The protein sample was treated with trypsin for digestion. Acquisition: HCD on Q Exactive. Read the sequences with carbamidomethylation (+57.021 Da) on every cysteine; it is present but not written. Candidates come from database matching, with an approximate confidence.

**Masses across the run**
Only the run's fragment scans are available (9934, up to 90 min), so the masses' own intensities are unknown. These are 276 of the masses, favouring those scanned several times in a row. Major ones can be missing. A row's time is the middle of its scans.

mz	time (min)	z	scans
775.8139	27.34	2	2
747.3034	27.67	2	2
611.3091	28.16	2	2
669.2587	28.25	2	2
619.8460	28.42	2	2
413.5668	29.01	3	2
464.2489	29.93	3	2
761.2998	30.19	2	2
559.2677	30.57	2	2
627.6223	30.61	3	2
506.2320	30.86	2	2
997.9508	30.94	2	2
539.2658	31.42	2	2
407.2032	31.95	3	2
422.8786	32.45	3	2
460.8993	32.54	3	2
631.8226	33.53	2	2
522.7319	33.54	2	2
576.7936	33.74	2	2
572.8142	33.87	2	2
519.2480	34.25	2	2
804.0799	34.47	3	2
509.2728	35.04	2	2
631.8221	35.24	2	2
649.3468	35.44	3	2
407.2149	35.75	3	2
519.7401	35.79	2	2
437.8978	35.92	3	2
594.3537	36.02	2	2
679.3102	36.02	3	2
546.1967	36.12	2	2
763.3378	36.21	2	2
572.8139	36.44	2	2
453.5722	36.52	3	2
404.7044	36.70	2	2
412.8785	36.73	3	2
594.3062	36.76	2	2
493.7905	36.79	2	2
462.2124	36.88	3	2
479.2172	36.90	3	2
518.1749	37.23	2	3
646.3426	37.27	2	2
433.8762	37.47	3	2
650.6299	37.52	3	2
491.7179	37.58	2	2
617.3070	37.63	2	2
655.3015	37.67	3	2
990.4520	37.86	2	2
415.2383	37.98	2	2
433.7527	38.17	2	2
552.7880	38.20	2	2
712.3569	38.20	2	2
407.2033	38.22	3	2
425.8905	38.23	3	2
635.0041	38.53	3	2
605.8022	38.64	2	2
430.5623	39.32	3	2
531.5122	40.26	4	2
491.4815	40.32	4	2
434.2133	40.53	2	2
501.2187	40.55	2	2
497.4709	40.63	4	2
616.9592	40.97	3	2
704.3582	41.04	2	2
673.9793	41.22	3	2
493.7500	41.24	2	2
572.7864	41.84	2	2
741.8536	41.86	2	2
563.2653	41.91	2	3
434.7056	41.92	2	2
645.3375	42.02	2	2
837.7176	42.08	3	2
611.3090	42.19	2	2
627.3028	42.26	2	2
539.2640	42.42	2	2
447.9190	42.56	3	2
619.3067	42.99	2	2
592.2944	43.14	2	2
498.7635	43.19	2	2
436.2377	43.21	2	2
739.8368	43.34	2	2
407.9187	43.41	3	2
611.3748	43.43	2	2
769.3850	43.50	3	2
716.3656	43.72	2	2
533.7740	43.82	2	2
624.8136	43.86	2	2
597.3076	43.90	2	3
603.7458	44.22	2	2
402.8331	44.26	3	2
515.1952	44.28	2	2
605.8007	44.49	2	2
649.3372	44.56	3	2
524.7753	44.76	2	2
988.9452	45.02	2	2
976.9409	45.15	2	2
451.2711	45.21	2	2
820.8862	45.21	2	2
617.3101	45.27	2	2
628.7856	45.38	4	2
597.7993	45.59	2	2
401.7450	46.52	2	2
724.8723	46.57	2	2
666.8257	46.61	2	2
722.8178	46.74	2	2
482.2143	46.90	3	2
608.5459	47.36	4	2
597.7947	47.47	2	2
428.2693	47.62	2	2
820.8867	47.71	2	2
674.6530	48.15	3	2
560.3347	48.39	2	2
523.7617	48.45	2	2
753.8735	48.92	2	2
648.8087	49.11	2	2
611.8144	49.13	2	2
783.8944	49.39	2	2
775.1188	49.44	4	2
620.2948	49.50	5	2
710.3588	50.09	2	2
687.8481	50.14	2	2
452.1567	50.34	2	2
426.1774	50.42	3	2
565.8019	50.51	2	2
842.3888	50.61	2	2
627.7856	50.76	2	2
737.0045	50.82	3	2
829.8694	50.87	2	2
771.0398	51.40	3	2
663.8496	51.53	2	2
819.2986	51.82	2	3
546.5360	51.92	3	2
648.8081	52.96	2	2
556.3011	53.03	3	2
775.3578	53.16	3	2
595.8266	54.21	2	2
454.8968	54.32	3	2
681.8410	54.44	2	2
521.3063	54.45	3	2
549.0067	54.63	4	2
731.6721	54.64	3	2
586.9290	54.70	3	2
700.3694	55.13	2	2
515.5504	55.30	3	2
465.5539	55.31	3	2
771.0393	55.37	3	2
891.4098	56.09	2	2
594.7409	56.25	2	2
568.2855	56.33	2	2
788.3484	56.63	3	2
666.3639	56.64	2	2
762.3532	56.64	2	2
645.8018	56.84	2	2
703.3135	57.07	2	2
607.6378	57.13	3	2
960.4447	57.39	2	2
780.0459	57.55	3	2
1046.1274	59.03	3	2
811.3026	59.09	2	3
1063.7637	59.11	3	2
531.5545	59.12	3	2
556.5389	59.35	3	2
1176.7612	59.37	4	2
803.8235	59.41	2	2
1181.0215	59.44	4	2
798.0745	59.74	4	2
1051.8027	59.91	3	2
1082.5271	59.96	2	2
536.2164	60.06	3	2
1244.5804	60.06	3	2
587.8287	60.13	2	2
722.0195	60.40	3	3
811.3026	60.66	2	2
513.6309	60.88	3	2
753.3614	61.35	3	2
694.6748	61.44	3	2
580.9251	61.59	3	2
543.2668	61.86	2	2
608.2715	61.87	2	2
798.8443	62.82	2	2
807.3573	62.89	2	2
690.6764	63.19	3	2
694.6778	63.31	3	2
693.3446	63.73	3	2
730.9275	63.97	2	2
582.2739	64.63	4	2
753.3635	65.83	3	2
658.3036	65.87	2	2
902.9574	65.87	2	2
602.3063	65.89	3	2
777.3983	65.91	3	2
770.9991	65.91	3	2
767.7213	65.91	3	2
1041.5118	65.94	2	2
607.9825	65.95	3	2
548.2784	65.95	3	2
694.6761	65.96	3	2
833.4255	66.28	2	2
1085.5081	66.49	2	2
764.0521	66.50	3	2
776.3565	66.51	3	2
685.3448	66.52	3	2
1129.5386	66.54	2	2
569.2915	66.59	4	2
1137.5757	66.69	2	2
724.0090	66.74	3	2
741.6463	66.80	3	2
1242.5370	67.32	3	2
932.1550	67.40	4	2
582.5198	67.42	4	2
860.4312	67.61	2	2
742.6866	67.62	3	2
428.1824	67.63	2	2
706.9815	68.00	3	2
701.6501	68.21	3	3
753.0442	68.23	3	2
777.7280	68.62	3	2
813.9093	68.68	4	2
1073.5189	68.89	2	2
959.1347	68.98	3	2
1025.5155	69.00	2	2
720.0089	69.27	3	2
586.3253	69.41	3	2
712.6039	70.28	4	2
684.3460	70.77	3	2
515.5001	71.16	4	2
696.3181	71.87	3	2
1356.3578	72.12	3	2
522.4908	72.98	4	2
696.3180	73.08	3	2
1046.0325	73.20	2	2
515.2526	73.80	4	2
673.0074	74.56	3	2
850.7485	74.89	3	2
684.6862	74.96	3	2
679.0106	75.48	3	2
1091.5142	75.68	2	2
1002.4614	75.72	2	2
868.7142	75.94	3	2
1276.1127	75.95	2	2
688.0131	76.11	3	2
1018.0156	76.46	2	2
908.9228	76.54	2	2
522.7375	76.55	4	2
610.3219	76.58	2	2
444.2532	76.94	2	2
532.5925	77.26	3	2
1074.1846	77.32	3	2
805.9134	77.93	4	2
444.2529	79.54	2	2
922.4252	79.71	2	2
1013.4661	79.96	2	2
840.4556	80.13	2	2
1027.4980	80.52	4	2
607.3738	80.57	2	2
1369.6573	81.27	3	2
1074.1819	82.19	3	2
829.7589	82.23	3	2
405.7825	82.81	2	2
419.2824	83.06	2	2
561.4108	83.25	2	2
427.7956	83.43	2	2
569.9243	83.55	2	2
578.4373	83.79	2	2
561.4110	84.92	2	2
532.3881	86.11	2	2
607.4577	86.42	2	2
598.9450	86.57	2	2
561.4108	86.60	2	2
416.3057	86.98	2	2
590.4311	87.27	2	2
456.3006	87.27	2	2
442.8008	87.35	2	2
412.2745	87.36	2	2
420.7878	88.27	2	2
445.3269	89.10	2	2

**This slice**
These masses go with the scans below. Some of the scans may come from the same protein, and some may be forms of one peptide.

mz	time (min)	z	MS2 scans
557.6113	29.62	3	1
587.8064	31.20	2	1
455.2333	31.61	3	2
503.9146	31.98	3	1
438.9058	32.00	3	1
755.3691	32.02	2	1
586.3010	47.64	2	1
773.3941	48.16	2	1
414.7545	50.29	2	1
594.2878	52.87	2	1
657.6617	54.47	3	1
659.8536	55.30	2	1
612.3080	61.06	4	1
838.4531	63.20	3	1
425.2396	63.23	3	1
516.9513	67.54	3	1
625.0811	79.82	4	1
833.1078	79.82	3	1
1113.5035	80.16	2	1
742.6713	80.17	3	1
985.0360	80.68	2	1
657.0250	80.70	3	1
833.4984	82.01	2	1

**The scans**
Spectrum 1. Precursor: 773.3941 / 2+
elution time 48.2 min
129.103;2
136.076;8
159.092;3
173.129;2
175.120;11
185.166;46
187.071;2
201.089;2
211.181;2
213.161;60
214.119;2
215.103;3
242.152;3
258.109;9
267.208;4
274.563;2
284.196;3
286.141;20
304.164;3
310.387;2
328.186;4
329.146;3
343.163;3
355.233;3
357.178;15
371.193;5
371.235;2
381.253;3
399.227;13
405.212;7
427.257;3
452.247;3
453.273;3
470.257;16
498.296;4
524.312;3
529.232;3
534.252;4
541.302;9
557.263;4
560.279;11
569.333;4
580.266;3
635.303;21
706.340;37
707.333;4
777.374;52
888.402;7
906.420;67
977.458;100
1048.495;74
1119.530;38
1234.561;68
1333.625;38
Peaks accounted for: 175.120 y1 | 304.164 y2 | 405.212 y3 | 534.252 y4 | 635.303 y5 | 706.340 y6 | 777.374 y7 | 906.420 y8 | 977.458 y9 | 1048.495 y10 | 1119.530 y11 | 1234.561 y12 | 1333.625 y13 | 213.161 b2 | 427.257 b4 | 498.296 b5 | 569.333 b6 | 888.402 y8-H2O | 185.166 a2 | 187.071 internal DA | 201.089 internal AE | 214.119 internal AAA | 215.103 internal VD | 258.109 internal DAA | 286.141 internal VDA | 328.186 internal LVD | 329.146 internal DAAA | 343.163 internal AAAE | 357.178 internal VDAA | 399.227 internal LVDA
Candidates:
1) VLVDAAAEAATETER	confident, 99%

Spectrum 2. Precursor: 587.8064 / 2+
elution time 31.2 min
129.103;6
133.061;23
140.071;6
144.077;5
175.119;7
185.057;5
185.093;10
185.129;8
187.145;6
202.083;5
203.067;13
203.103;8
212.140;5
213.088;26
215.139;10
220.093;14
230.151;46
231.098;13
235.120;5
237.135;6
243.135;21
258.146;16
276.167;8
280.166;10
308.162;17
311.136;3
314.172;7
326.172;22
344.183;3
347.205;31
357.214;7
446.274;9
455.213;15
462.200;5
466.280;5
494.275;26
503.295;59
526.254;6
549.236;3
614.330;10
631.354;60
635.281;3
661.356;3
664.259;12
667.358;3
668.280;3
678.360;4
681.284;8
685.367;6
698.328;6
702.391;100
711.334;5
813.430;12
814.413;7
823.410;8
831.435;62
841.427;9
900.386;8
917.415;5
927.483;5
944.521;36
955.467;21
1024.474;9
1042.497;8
Peaks accounted for: 175.119 y1 | 276.167 y2 | 347.205 y3 | 446.274 y4 | 503.295 y5 | 631.354 y6 | 702.391 y7 | 831.435 y8 | 944.521 y9 | 231.098 b2 | 344.183 b3 | 614.330 y6-NH3 | 685.367 y7-NH3 | 813.430 y8-H2O | 814.413 y8-NH3 | 213.088 b2-H2O | 326.172 b3-H2O | 455.213 b4-H2O | 526.254 b5-H2O | 711.334 b7-H2O | 203.103 a2 | 187.145 internal TL-CO | 215.139 internal TL | 243.135 internal LE | 314.172 internal LEA
Candidates:
1) ETLEAQGVATR	confident, 99%

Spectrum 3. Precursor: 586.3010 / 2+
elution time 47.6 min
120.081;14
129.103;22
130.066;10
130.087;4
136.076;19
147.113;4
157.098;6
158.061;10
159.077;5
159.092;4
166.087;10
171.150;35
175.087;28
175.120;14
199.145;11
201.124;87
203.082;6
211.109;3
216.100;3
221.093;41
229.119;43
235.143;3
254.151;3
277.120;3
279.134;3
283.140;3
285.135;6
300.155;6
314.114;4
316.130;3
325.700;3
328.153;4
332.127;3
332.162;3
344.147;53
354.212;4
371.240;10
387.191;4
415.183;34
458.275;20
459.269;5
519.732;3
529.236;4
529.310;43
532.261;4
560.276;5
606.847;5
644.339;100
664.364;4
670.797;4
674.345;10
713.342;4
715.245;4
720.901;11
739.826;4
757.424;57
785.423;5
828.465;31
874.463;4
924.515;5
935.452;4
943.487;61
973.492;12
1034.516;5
Peaks accounted for: 175.120 y1 | 371.240 y3 | 458.275 y4 | 529.310 y5 | 644.339 y6 | 757.424 y7 | 828.465 y8 | 943.487 y9 | 229.119 b2 | 344.147 b3 | 415.183 b4 | 354.212 y3-NH3 | 211.109 b2-H2O | 201.124 a2 | 387.191 a4 | 159.077 internal AS | 300.155 internal LDA
Candidates:
1) DLDAIDASPVR	confident, 99%

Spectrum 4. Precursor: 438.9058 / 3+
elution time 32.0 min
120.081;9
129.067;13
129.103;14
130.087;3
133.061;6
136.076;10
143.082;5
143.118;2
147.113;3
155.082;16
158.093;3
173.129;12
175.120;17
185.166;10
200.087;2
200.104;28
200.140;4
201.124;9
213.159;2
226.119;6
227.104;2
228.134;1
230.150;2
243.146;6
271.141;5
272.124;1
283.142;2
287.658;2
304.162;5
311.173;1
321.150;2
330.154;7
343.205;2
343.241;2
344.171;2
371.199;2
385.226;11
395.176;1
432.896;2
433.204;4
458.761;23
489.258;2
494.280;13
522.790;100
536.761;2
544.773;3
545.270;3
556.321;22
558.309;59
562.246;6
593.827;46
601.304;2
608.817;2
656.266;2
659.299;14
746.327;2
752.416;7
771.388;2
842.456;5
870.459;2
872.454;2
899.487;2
Peaks accounted for: 175.120 y1 | 556.321 y6 | 385.226 y8++ | 458.761 y9++ | 494.280 y10++ | 522.790 y11++ | 558.309 y12++ | 593.827 y13++ | 129.067 b2 | 200.104 b3 | 271.141 b4 | 158.093 y1-NH3 | 752.416 y8-NH3 | 899.487 y9-NH3 | 371.199 b9-H2O++ | 243.146 a4 | 143.082 internal AA | 155.082 internal PG | 228.134 internal GAV | 283.142 internal PGGA | 120.081 F immonium
Candidates:
1) GAAAGAFGRPGGAVR	confident, 99%

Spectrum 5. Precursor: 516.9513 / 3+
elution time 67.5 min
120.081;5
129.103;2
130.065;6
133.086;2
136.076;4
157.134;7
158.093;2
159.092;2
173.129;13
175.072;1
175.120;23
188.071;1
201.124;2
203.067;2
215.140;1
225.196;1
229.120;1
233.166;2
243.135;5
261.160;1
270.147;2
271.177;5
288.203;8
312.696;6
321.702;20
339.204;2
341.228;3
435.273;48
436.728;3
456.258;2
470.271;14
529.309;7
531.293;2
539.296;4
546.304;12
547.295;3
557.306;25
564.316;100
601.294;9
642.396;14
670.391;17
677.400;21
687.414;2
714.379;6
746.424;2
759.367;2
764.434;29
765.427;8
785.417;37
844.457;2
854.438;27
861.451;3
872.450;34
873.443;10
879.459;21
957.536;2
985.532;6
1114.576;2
Peaks accounted for: 175.120 y1 | 288.203 y2 | 435.273 y3 | 564.316 y4 | 677.400 y5 | 339.204 y5++ | 764.434 y6 | 879.459 y7 | 341.228 b3 | 470.271 b4 | 557.306 b5 | 670.391 b6 | 785.417 b7 | 872.450 b8 | 436.728 b8++ | 985.532 b9 | 1114.576 b10 | 158.093 y1-NH3 | 271.177 y2-NH3 | 546.304 y4-H2O | 746.424 y6-H2O | 861.451 y7-H2O | 539.296 b5-H2O | 854.438 b8-H2O | 157.134 a2 | 529.309 a5 | 642.396 a6 | 844.457 a8 | 957.536 a9 | 173.129 internal SI-CO | 175.072 internal DS-CO | 201.124 internal SI | 203.067 internal DS | 215.140 internal LE-CO | 229.120 internal ID | 233.166 internal FL-CO | 243.135 internal LE | 261.160 internal FL | 120.081 F immonium
Candidates:
1) ALRESIDSLEFLR	confident, 99%

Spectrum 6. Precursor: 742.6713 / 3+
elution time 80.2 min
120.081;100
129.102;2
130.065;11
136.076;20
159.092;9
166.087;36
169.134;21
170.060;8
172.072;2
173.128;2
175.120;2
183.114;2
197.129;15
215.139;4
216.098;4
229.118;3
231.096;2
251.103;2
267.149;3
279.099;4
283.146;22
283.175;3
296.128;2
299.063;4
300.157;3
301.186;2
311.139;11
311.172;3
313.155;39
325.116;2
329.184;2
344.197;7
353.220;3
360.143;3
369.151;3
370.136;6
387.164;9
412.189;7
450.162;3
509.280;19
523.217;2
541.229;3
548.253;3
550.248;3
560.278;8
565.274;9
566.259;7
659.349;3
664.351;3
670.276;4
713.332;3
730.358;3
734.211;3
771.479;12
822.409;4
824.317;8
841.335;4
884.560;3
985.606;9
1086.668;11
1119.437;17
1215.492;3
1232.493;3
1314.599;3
Peaks accounted for: 166.087 y1 | 313.155 y2 | 509.280 y4 | 311.139 b2 | 412.189 b3 | 541.229 b4 | 670.276 b5 | 841.335 b7 | 1119.437 b9 | 1232.493 b10 | 523.217 b4-H2O | 824.317 b7-NH3 | 1215.492 b10-NH3 | 283.146 a2 | 169.134 internal PV-CO | 172.072 internal GN | 197.129 internal PV | 216.098 internal NT | 229.118 internal DL | 231.096 internal TE | 251.103 internal YD-CO | 279.099 internal YD | 344.197 internal PVF | 360.143 internal TEE | 387.164 internal GNNT | 450.162 internal GNYD | 120.081 F immonium | 136.076 Y immonium
Candidates:
1) FYTEEGNYDLVGNNTPVFF	confident, 99%

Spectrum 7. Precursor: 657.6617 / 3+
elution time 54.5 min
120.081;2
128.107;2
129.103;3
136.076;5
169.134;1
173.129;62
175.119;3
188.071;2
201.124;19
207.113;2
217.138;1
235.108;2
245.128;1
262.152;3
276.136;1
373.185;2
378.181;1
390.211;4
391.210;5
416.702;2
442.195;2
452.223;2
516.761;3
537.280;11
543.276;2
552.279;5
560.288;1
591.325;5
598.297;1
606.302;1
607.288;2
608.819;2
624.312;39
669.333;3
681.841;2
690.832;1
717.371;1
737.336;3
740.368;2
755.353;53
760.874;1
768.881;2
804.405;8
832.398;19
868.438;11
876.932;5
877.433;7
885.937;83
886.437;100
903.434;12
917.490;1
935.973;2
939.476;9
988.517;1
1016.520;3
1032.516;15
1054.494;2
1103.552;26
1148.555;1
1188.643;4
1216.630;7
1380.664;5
Peaks accounted for: 175.119 y1 | 262.152 y2 | 390.211 y3 | 537.280 y4 | 624.312 y5 | 755.353 y6 | 378.181 y6++ | 868.438 y7 | 939.476 y8 | 1054.494 y9 | 1380.664 y13 | 690.832 y13++ | 768.881 y14++ | 804.405 y15++ | 885.937 y16++ | 201.124 b2 | 591.325 b5 | 917.490 b9 | 1032.516 b10 | 516.761 b10++ | 1103.552 b11 | 552.279 b11++ | 1216.630 b12 | 608.819 b12++ | 245.128 y2-NH3 | 373.185 y3-NH3 | 606.302 y5-H2O | 607.288 y5-NH3 | 737.336 y6-H2O | 876.932 y16-H2O++ | 543.276 b11-H2O++ | 173.129 a2 | 1188.643 a12 | 207.113 internal YA-CO | 235.108 internal YA | 276.136 internal FQ | 391.210 internal YAR | 442.195 internal PGTAD | 120.081 F immonium | 136.076 Y immonium | 877.433 y16-H2O++ 13C | 886.437 y16++ 13C
Candidates:
1) TVYARPGTADAIMSFQSR	confident, 99%

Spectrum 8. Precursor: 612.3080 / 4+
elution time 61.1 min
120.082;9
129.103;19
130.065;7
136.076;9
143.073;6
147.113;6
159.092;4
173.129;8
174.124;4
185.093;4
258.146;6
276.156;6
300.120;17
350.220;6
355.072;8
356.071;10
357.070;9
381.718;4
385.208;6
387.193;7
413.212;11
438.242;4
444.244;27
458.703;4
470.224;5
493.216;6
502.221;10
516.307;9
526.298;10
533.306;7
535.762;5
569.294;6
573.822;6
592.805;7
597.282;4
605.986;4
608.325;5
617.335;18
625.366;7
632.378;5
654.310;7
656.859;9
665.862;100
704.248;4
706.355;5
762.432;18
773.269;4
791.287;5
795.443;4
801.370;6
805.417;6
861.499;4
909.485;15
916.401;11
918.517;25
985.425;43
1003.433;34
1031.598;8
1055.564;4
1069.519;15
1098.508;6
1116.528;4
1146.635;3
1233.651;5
Peaks accounted for: 147.113 y1 | 276.156 y2 | 413.212 y3 | 526.298 y4 | 625.366 y5 | 762.432 y6 | 381.718 y6++ | 861.499 y7 | 918.517 y8 | 1031.598 y9 | 516.307 y9++ | 1146.635 y10 | 573.822 y10++ | 1233.651 y11 | 617.335 y11++ | 665.862 y12++ | 444.244 y12+++ | 350.220 b3 | 597.282 b5 | 654.310 b6 | 801.370 b7 | 916.401 b8 | 458.703 b8++ | 1003.433 b9 | 502.221 b9++ | 1116.528 b10 | 129.103 y1-H2O | 258.146 y2-H2O | 130.065 y2-NH3++ | 608.325 y11-H2O++ | 656.859 y12-H2O++ | 985.425 b9-H2O | 493.216 b9-H2O++ | 1098.508 b10-H2O | 185.093 internal PS | 300.120 internal PSD | 385.208 internal SIPS | 470.224 internal PSDLG | 569.294 internal PSDLGV | 120.082 F immonium
Candidates:
1) IVHSCGFDSIPSDLGVHVLHEK	confident, 99%

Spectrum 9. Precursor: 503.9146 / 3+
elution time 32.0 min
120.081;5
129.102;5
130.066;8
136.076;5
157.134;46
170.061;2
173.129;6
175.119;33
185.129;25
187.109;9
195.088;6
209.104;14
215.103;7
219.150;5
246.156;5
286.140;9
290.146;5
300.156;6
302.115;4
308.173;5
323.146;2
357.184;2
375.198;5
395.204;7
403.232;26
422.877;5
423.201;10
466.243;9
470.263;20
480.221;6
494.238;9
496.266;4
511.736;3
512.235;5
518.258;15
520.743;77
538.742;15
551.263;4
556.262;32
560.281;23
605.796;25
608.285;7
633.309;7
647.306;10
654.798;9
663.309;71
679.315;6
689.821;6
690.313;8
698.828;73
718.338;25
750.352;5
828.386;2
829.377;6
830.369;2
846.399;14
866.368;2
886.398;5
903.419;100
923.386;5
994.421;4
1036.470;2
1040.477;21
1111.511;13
Peaks accounted for: 175.119 y1 | 290.146 y2 | 403.232 y3 | 518.258 y4 | 647.306 y5 | 718.338 y6 | 846.399 y7 | 903.419 y8 | 1040.477 y9 | 520.743 y9++ | 1111.511 y10 | 556.262 y10++ | 605.796 y11++ | 663.309 y12++ | 698.828 y13++ | 185.129 b2 | 300.156 b3 | 470.263 b5 | 828.386 y7-H2O | 829.377 y7-NH3 | 886.398 y8-NH3 | 511.736 y9-H2O++ | 654.798 y12-NH3++ | 689.821 y13-H2O++ | 690.313 y13-NH3++ | 157.134 a2 | 187.109 internal DV-CO | 195.088 internal HG | 209.104 internal AH | 215.103 internal DV | 286.140 internal ADV | 308.173 internal VAH | 323.146 internal HGQ | 423.201 internal DVAH
Candidates:
1) LADVAHGQAEDIDR	confident, 99%

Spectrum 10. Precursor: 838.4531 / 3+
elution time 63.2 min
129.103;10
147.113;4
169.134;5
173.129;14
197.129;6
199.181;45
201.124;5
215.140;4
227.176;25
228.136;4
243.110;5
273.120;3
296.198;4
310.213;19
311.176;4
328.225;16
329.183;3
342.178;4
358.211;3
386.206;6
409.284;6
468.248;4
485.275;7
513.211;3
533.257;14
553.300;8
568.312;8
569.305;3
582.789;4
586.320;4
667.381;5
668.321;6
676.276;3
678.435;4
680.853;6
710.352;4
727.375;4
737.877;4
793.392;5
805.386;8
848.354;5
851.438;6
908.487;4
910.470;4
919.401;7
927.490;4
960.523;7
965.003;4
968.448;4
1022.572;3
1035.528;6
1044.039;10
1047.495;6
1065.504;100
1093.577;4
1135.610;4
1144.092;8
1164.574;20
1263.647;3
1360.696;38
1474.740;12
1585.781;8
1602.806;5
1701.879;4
Peaks accounted for: 147.113 y1 | 553.300 y5 | 668.321 y6 | 805.386 y7 | 968.448 y8 | 1065.504 y9 | 533.257 y9++ | 1164.574 y10 | 582.789 y10++ | 1263.647 y11 | 1360.696 y12 | 680.853 y12++ | 1474.740 y13 | 737.877 y13++ | 1602.806 y14 | 1701.879 y15 | 851.438 y15++ | 965.003 y17++ | 1044.039 y19++ | 1093.577 y20++ | 1144.092 y21++ | 227.176 b2 | 328.225 b3 | 129.103 y1-H2O | 201.124 y2-NH3 | 1047.495 y9-H2O | 1585.781 y14-NH3 | 793.392 y14-NH3++ | 1035.528 y19-NH3++ | 310.213 b3-H2O | 409.284 b4-H2O | 199.181 a2 | 169.134 internal PV-CO | 197.129 internal PV | 215.140 internal IT | 228.136 internal NL | 243.110 internal QN | 273.120 internal GTN | 296.198 internal PVV | 311.176 internal NPV | 329.183 internal TNL | 342.178 internal VQN | 386.206 internal GTNL | 513.211 internal PYHD | 676.276 internal PYHDY
Candidates:
1) IITVGTNLVQNPVVPYHDYTAAK	confident, 99%

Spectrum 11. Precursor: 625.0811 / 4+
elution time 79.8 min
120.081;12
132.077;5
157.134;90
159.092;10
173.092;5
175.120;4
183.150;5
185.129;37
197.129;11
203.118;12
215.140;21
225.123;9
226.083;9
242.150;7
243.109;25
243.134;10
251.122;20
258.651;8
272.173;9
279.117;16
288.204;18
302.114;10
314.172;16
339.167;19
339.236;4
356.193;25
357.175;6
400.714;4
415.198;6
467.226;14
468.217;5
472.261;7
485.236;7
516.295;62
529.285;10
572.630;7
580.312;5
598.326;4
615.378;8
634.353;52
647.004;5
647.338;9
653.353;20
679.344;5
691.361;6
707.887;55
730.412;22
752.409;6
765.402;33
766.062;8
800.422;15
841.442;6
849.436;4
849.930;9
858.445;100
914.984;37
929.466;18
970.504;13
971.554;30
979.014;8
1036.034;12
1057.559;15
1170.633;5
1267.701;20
Peaks accounted for: 175.120 y1 | 272.173 y2 | 516.295 y4 | 258.651 y4++ | 653.353 y5 | 800.422 y6 | 400.714 y6++ | 929.466 y7 | 1057.559 y8 | 529.285 y8++ | 1267.701 y10 | 634.353 y10++ | 707.887 y11++ | 472.261 y11+++ | 765.402 y12++ | 858.445 y13++ | 572.630 y13+++ | 914.984 y14++ | 979.014 y15++ | 1036.034 y16++ | 185.129 b2 | 314.172 b3 | 849.930 y13-NH3++ | 970.504 y15-NH3++ | 157.134 a2 | 215.140 internal IE-CO | 225.123 internal IE-H2O | 242.150 internal QI | 243.109 internal NQ | 243.134 internal IE | 302.114 internal WD | 356.193 internal LNQ | 415.198 internal IWD | 485.236 internal ELNQ | 752.409 internal PIKEFH | 120.081 F immonium | 159.092 W immonium
Candidates:
1) AIELNQIWDFPIKEFHPFPR	confident, 99%

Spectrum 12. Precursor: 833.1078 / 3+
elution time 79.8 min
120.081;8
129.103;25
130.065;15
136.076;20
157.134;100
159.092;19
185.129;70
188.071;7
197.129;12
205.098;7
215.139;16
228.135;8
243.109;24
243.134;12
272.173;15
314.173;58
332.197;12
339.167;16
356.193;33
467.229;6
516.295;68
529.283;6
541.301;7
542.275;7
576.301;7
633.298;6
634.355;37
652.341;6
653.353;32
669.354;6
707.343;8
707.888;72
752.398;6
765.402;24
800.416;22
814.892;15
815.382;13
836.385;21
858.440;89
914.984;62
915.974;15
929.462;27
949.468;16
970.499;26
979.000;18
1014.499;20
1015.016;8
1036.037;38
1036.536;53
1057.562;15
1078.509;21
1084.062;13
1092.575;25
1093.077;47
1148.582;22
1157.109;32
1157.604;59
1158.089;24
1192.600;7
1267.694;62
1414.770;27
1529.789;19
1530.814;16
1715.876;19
Same neutral mass as scan 11, at another charge and at about the same time. The peaks in common include that scan's y8++, y10, y10++, y11++, y12++, y13++, y14++ and y16++.
Peaks accounted for: 272.173 y2 | 516.295 y4 | 653.353 y5 | 800.416 y6 | 929.462 y7 | 1057.562 y8 | 529.283 y8++ | 1267.694 y10 | 634.355 y10++ | 1414.770 y11 | 707.888 y11++ | 1529.789 y12 | 765.402 y12++ | 1715.876 y13 | 858.440 y13++ | 914.984 y14++ | 1036.037 y16++ | 1092.575 y17++ | 1157.109 y18++ | 185.129 b2 | 314.173 b3 | 541.301 b5 | 669.354 b6 | 970.499 y15-NH3++ | 1084.062 y17-NH3++ | 1148.582 y18-NH3++ | 652.341 b6-NH3 | 157.134 a2 | 215.139 internal IE-CO | 228.135 internal LN | 243.109 internal NQ | 243.134 internal IE | 356.193 internal LNQ | 542.275 internal NQIW | 120.081 F immonium | 159.092 W immonium | 1036.536 y16++ 13C | 1093.077 y17++ 13C | 1157.604 y18++ 13C
Candidates:
1) AIELNQIWDFPIKEFHPFPR	confident, 99%

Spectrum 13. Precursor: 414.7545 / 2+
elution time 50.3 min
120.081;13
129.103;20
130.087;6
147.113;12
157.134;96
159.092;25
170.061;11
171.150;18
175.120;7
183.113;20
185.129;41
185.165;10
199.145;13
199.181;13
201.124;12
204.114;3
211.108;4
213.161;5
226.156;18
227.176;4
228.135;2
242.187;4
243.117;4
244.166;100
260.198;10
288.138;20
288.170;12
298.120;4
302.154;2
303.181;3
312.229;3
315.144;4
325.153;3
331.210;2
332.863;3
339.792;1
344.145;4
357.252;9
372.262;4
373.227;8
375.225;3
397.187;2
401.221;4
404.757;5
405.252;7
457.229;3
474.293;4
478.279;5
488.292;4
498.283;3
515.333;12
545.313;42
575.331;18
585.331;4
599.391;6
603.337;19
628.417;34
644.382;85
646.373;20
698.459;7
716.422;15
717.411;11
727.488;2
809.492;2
Peaks accounted for: 147.113 y1 | 244.166 y2 | 357.252 y3 | 488.292 y4 | 545.313 y5 | 644.382 y6 | 185.129 b2 | 129.103 y1-H2O | 130.087 y1-NH3 | 226.156 y2-H2O | 157.134 a2 | 185.165 internal IV-CO | 213.161 internal IV | 288.138 internal VGM | 302.154 internal GML | 401.221 internal IVGM
Candidates:
1) AIVGMLPK	confident, 99%
Likely co-fragmented peptide: VVLVLAGR [z=2] - 175.120 y1 | 199.145 b2 | 303.181 y3 | 312.229 b3 | 515.333 y5 | 628.417 y6 | 727.488 y7

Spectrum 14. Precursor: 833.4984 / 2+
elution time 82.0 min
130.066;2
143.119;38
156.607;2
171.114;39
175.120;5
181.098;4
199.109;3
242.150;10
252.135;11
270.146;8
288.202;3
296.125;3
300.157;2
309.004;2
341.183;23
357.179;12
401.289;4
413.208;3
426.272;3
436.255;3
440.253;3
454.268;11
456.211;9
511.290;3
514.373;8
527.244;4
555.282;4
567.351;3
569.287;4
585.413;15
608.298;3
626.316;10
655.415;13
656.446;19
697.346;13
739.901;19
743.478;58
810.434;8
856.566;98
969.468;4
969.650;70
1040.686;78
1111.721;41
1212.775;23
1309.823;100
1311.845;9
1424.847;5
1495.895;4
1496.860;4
Peaks accounted for: 175.120 y1 | 288.202 y2 | 401.289 y3 | 514.373 y4 | 585.413 y5 | 656.446 y6 | 743.478 y7 | 856.566 y8 | 969.650 y9 | 1040.686 y10 | 1111.721 y11 | 1212.775 y12 | 1309.823 y13 | 655.415 y13++ | 1424.847 y14 | 1495.895 y15 | 171.114 b2 | 242.150 b3 | 357.179 b4 | 555.282 b6 | 626.316 b7 | 697.346 b8 | 810.434 b9 | 608.298 b7-H2O | 143.119 a2 | 181.098 internal PT-H2O | 199.109 internal PT | 252.135 internal PTA-H2O | 270.146 internal PTA | 300.157 internal IAD | 341.183 internal PTAA | 454.268 internal PTAAI | 567.351 internal PTAAIL
Candidates:
1) GIADPTAAILSAALLLR	confident, 99%

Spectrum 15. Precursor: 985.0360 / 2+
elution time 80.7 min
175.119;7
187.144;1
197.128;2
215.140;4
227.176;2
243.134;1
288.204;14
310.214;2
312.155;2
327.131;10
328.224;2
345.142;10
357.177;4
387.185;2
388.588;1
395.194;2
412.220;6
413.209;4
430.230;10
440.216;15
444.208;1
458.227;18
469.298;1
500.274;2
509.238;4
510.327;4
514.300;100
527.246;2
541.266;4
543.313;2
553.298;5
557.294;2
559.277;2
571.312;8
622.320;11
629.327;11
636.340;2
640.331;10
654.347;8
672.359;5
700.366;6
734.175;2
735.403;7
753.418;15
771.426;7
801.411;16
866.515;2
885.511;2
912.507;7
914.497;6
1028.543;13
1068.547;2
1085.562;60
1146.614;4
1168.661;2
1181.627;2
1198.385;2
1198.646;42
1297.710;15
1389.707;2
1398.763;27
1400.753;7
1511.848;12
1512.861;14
Peaks accounted for: 175.119 y1 | 288.204 y2 | 514.300 y4 | 629.327 y5 | 700.366 y6 | 801.411 y7 | 914.497 y8 | 1028.543 y9 | 1085.562 y10 | 1198.646 y11 | 1297.710 y12 | 1398.763 y13 | 1511.848 y14 | 345.142 b4 | 458.227 b5 | 571.312 b6 | 672.359 b7 | 771.426 b8 | 1168.661 b12 | 1181.627 y11-NH3 | 327.131 b4-H2O | 440.216 b5-H2O | 553.298 b6-H2O | 654.347 b7-H2O | 753.418 b8-H2O | 430.230 a5 | 543.313 a6 | 187.144 internal TI-CO | 197.128 internal TI-H2O | 215.140 internal TI | 227.176 internal II | 243.134 internal EL | 310.214 internal TII-H2O | 328.224 internal TII | 1512.861 y14 13C
Candidates:
1) AGDTIITVIGNLTADPELR	confident, 99%

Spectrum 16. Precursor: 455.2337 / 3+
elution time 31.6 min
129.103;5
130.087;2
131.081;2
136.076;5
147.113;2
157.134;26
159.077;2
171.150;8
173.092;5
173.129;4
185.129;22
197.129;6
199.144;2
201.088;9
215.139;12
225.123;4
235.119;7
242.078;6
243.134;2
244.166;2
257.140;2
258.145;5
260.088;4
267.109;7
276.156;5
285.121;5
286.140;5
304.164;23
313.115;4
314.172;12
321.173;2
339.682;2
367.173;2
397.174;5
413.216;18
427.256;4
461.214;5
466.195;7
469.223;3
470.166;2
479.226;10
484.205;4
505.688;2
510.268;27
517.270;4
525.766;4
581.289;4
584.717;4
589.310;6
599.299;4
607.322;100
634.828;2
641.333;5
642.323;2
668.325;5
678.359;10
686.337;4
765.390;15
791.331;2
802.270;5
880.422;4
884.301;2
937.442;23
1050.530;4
Peaks accounted for: 147.113 y1 | 276.156 y2 | 413.216 y3 | 510.268 y4 | 607.322 y5 | 304.164 y5++ | 678.359 y6 | 339.682 y6++ | 765.390 y7 | 880.422 y8 | 937.442 y9 | 469.223 y9++ | 1050.530 y10 | 525.766 y10++ | 185.129 b2 | 314.172 b3 | 427.256 b4 | 599.299 b6 | 686.337 b7 | 129.103 y1-H2O | 130.087 y1-NH3 | 258.145 y2-H2O | 589.310 y5-H2O | 581.289 b6-H2O | 668.325 b7-H2O | 157.134 a2 | 131.081 internal SA-CO | 159.077 internal SA | 173.092 internal AE-CO | 201.088 internal AE | 215.139 internal EL-CO | 225.123 internal EL-H2O | 235.119 internal PH | 242.078 internal GDS-H2O | 243.134 internal EL | 260.088 internal GDS | 267.109 internal HE | 286.140 internal LGD | 461.214 internal PPHE
Candidates:
1) LAELGDSAPPHEK	confident, 99%

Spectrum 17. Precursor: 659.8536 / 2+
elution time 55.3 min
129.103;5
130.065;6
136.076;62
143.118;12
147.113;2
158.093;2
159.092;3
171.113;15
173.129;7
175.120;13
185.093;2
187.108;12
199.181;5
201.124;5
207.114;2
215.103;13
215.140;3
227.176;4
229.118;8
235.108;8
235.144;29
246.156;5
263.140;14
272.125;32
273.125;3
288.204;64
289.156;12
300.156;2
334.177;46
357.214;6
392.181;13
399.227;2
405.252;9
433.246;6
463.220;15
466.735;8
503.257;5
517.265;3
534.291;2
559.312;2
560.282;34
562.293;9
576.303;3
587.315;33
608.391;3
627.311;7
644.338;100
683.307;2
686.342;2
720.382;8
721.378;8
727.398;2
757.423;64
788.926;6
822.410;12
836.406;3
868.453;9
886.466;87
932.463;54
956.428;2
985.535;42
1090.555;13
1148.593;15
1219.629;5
Peaks accounted for: 175.120 y1 | 288.204 y2 | 587.315 y5 | 644.338 y6 | 757.423 y7 | 886.466 y8 | 985.535 y9 | 1148.593 y10 | 1219.629 y11 | 171.113 b2 | 334.177 b3 | 433.246 b4 | 562.293 b5 | 158.093 y1-NH3 | 627.311 y6-NH3 | 868.453 y8-H2O | 143.118 a2 | 405.252 a4 | 534.291 a5 | 185.093 internal PS | 201.124 internal VE-CO | 207.114 internal AY-CO | 229.118 internal VE | 235.108 internal AY | 235.144 internal YV-CO | 263.140 internal YV | 300.156 internal EIG | 392.181 internal YVE | 399.227 internal VEIG | 463.220 internal AYVE | 136.076 Y immonium
Candidates:
1) VAYVEIGPSDIR	confident, 99%

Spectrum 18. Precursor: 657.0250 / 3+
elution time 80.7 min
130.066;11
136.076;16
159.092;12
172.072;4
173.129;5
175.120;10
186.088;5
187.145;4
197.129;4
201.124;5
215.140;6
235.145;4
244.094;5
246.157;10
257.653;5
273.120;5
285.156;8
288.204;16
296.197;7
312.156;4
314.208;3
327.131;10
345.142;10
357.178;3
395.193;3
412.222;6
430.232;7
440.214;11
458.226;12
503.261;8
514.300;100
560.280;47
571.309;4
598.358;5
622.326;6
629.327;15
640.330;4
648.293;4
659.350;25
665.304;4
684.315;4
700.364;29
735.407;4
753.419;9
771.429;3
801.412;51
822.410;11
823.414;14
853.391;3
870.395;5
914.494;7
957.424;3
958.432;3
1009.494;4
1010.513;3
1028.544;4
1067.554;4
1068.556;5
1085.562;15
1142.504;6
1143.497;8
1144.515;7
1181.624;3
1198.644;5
Same neutral mass as scan 15, at another charge and at about the same time. The peaks in common include that scan's y4, y5, y6, y7, y8, y9, y10 and y11.
Peaks accounted for: 175.120 y1 | 288.204 y2 | 514.300 y4 | 257.653 y4++ | 629.327 y5 | 700.364 y6 | 801.412 y7 | 914.494 y8 | 1028.544 y9 | 1085.562 y10 | 1198.644 y11 | 244.094 b3 | 345.142 b4 | 458.226 b5 | 571.309 b6 | 771.429 b8 | 1067.554 y10-H2O | 1181.624 y11-NH3 | 327.131 b4-H2O | 440.214 b5-H2O | 753.419 b8-H2O | 430.232 a5 | 172.072 internal GN | 173.129 internal TV-CO | 187.145 internal TI-CO | 197.129 internal TI-H2O | 201.124 internal TV | 215.140 internal TI | 285.156 internal IGN | 296.197 internal ITV-H2O | 314.208 internal ITV | 1068.556 y10-H2O 13C
Candidates:
1) AGDTIITVIGNLTADPELR	confident, 99%

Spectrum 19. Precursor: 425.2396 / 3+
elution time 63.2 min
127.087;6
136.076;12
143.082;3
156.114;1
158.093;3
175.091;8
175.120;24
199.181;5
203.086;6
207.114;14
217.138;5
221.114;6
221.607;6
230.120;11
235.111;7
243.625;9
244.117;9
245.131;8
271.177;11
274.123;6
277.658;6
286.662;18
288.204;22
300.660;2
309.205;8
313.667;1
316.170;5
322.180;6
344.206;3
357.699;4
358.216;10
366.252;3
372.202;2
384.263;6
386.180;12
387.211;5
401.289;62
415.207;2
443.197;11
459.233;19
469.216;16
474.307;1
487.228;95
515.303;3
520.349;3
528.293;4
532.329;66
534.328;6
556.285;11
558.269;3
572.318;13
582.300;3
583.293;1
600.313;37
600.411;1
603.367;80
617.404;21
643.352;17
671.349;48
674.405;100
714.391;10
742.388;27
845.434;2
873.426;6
Peaks accounted for: 175.120 y1 | 288.204 y2 | 401.289 y3 | 674.405 y5 | 487.228 b4 | 600.313 b5 | 873.426 b7 | 158.093 y1-NH3 | 271.177 y2-NH3 | 384.263 y3-NH3 | 534.328 y9-NH3++ | 469.216 b4-H2O | 582.300 b5-H2O | 459.233 a4 | 572.318 a5 | 845.434 a7 | 274.123 internal SW
Candidates:
1) [Acetyl]-M[Oxidation]TVPISWLLR	doubtful, 30%

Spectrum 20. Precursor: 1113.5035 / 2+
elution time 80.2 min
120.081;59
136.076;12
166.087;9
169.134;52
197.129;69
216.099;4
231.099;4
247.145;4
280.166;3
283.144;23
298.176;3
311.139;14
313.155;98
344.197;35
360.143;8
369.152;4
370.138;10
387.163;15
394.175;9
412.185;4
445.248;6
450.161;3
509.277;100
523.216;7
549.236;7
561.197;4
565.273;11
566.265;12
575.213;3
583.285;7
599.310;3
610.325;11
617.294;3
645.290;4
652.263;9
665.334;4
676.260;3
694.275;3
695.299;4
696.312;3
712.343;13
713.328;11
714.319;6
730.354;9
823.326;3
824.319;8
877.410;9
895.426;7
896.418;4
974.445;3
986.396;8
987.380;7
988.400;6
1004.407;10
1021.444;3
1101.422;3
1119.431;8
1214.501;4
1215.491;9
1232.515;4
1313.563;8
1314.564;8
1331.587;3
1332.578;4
Same neutral mass as scan 6, in a different charge state and at about the same time. Recurring here: that scan's b2, b3, b9, b10, y1, y2 and y4.
Peaks accounted for: 166.087 y1 | 313.155 y2 | 509.277 y4 | 610.325 y5 | 895.426 y8 | 311.139 b2 | 412.185 b3 | 1004.407 b8 | 1119.431 b9 | 1232.515 b10 | 1331.587 b11 | 394.175 b3-H2O | 523.216 b4-H2O | 652.263 b5-H2O | 823.326 b7-H2O | 824.319 b7-NH3 | 986.396 b8-H2O | 987.380 b8-NH3 | 1101.422 b9-H2O | 1214.501 b10-H2O | 1215.491 b10-NH3 | 1313.563 b11-H2O | 1314.564 b11-NH3 | 283.144 a2 | 169.134 internal PV-CO | 197.129 internal PV | 216.099 internal NT | 231.099 internal TE | 247.145 internal VF | 280.166 internal TPV-H2O | 298.176 internal TPV | 344.197 internal PVF | 360.143 internal TEE | 387.163 internal GNNT | 445.248 internal TPVF | 450.161 internal GNYD | 120.081 F immonium | 136.076 Y immonium
Candidates:
1) FYTEEGNYDLVGNNTPVFF	confident, 99%

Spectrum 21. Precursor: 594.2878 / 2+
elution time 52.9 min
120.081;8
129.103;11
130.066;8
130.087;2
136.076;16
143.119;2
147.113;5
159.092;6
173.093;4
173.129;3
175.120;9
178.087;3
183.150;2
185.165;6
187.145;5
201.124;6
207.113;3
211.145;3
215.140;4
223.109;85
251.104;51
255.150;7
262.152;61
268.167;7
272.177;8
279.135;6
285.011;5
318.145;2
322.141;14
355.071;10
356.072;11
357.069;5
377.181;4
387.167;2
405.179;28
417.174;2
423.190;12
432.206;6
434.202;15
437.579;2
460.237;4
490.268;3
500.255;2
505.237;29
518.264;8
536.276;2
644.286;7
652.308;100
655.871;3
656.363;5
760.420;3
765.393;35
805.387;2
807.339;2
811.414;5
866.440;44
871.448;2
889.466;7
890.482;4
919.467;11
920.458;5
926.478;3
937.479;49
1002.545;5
Peaks accounted for: 175.120 y1 | 262.152 y2 | 377.181 y3 | 434.202 y4 | 505.237 y5 | 652.308 y6 | 765.393 y7 | 866.440 y8 | 937.479 y9 | 251.104 b2 | 322.141 b3 | 423.190 b4 | 536.276 b5 | 417.174 y4-NH3 | 318.145 y6-NH3++ | 919.467 y9-H2O | 920.458 y9-NH3 | 460.237 y9-H2O++ | 405.179 b4-H2O | 518.264 b5-H2O | 223.109 a2 | 173.093 internal AT | 187.145 internal TI-CO | 215.140 internal TI | 120.081 F immonium | 136.076 Y immonium
Candidates:
1) SYATIFAGDSR	confident, 99%

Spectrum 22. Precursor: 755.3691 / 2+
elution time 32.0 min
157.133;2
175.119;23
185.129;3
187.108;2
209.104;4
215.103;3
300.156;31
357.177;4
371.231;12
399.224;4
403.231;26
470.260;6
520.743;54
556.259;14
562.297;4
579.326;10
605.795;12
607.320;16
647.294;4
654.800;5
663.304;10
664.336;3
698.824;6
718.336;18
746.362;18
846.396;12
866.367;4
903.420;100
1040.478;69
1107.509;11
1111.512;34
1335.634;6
Same neutral mass as scan 9, in a different charge state and at about the same time. Shared peaks include that scan's y8, y9, y9++, y10, y10++, y11++, y12++ and y13++.
Peaks accounted for: 175.119 y1 | 403.231 y3 | 647.294 y5 | 718.336 y6 | 846.396 y7 | 903.420 y8 | 1040.478 y9 | 520.743 y9++ | 1111.512 y10 | 556.259 y10++ | 605.795 y11++ | 663.304 y12++ | 698.824 y13++ | 185.129 b2 | 300.156 b3 | 399.224 b4 | 470.260 b5 | 607.320 b6 | 664.336 b7 | 1107.509 b11 | 1335.634 b13 | 654.800 y12-NH3++ | 157.133 a2 | 371.231 a4 | 579.326 a6 | 746.362 precursor-H2O++ | 187.108 internal DV-CO | 209.104 internal AH | 215.103 internal DV | 357.177 internal ADVA
Candidates:
1) LADVAHGQAEDIDR	confident, 99%

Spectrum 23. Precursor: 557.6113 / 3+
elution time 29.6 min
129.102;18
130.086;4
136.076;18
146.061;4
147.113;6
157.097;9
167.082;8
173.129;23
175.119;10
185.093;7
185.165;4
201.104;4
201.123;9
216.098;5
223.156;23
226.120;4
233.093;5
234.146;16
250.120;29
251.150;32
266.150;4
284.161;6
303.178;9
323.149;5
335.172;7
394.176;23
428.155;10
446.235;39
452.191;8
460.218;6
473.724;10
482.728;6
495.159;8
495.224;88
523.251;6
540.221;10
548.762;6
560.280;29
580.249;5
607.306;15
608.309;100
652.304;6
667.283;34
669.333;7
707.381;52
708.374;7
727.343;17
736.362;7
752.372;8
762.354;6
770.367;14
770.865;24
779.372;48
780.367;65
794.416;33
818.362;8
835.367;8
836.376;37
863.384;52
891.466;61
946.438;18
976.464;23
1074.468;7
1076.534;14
Peaks accounted for: 147.113 y1 | 234.146 y2 | 394.176 y3 | 495.224 y4 | 608.309 y5 | 707.381 y6 | 794.416 y7 | 891.466 y8 | 446.235 y8++ | 1076.534 y10 | 607.306 y11++ | 779.372 y14++ | 201.123 b2 | 652.304 b6 | 780.367 b7 | 482.728 b9++ | 129.102 y1-H2O | 130.086 y1-NH3 | 727.343 y13-NH3++ | 770.367 y14-H2O++ | 770.865 y14-NH3++ | 762.354 b7-H2O | 946.438 b9-H2O | 473.724 b9-H2O++ | 523.251 b10-H2O++ | 173.129 a2 | 752.372 a7 | 157.097 internal PS-CO | 167.082 internal PS-H2O | 185.093 internal PS | 216.098 internal SQ | 226.120 internal QP | 266.150 internal PSV-H2O | 284.161 internal PSV | 323.149 internal HGQ | 452.191 internal QEHG
Candidates:
1) LSQEHGQPSVITCSK	confident, 99%

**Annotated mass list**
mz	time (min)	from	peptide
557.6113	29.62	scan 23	LSQEHGQPSVITCSK
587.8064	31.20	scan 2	ETLEAQGVATR
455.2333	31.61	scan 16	LAELGDSAPPHEK
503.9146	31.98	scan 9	LADVAHGQAEDIDR
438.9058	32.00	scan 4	GAAAGAFGRPGGAVR
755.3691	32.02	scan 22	LADVAHGQAEDIDR
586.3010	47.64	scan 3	DLDAIDASPVR
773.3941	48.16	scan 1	VLVDAAAEAATETER
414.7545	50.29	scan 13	AIVGMLPK
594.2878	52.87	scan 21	SYATIFAGDSR
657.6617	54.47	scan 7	TVYARPGTADAIMSFQSR
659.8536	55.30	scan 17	VAYVEIGPSDIR
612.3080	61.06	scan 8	IVHSCGFDSIPSDLGVHVLHEK
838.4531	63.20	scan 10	IITVGTNLVQNPVVPYHDYTAAK
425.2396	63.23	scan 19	[Acetyl]-M[Oxidation]TVPISWLLR (only a guess)
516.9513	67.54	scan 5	ALRESIDSLEFLR
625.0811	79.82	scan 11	AIELNQIWDFPIKEFHPFPR
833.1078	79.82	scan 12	AIELNQIWDFPIKEFHPFPR
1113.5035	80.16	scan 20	FYTEEGNYDLVGNNTPVFF
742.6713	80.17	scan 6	FYTEEGNYDLVGNNTPVFF
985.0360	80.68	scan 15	AGDTIITVIGNLTADPELR
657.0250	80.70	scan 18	AGDTIITVIGNLTADPELR
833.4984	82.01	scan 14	GIADPTAAILSAALLLR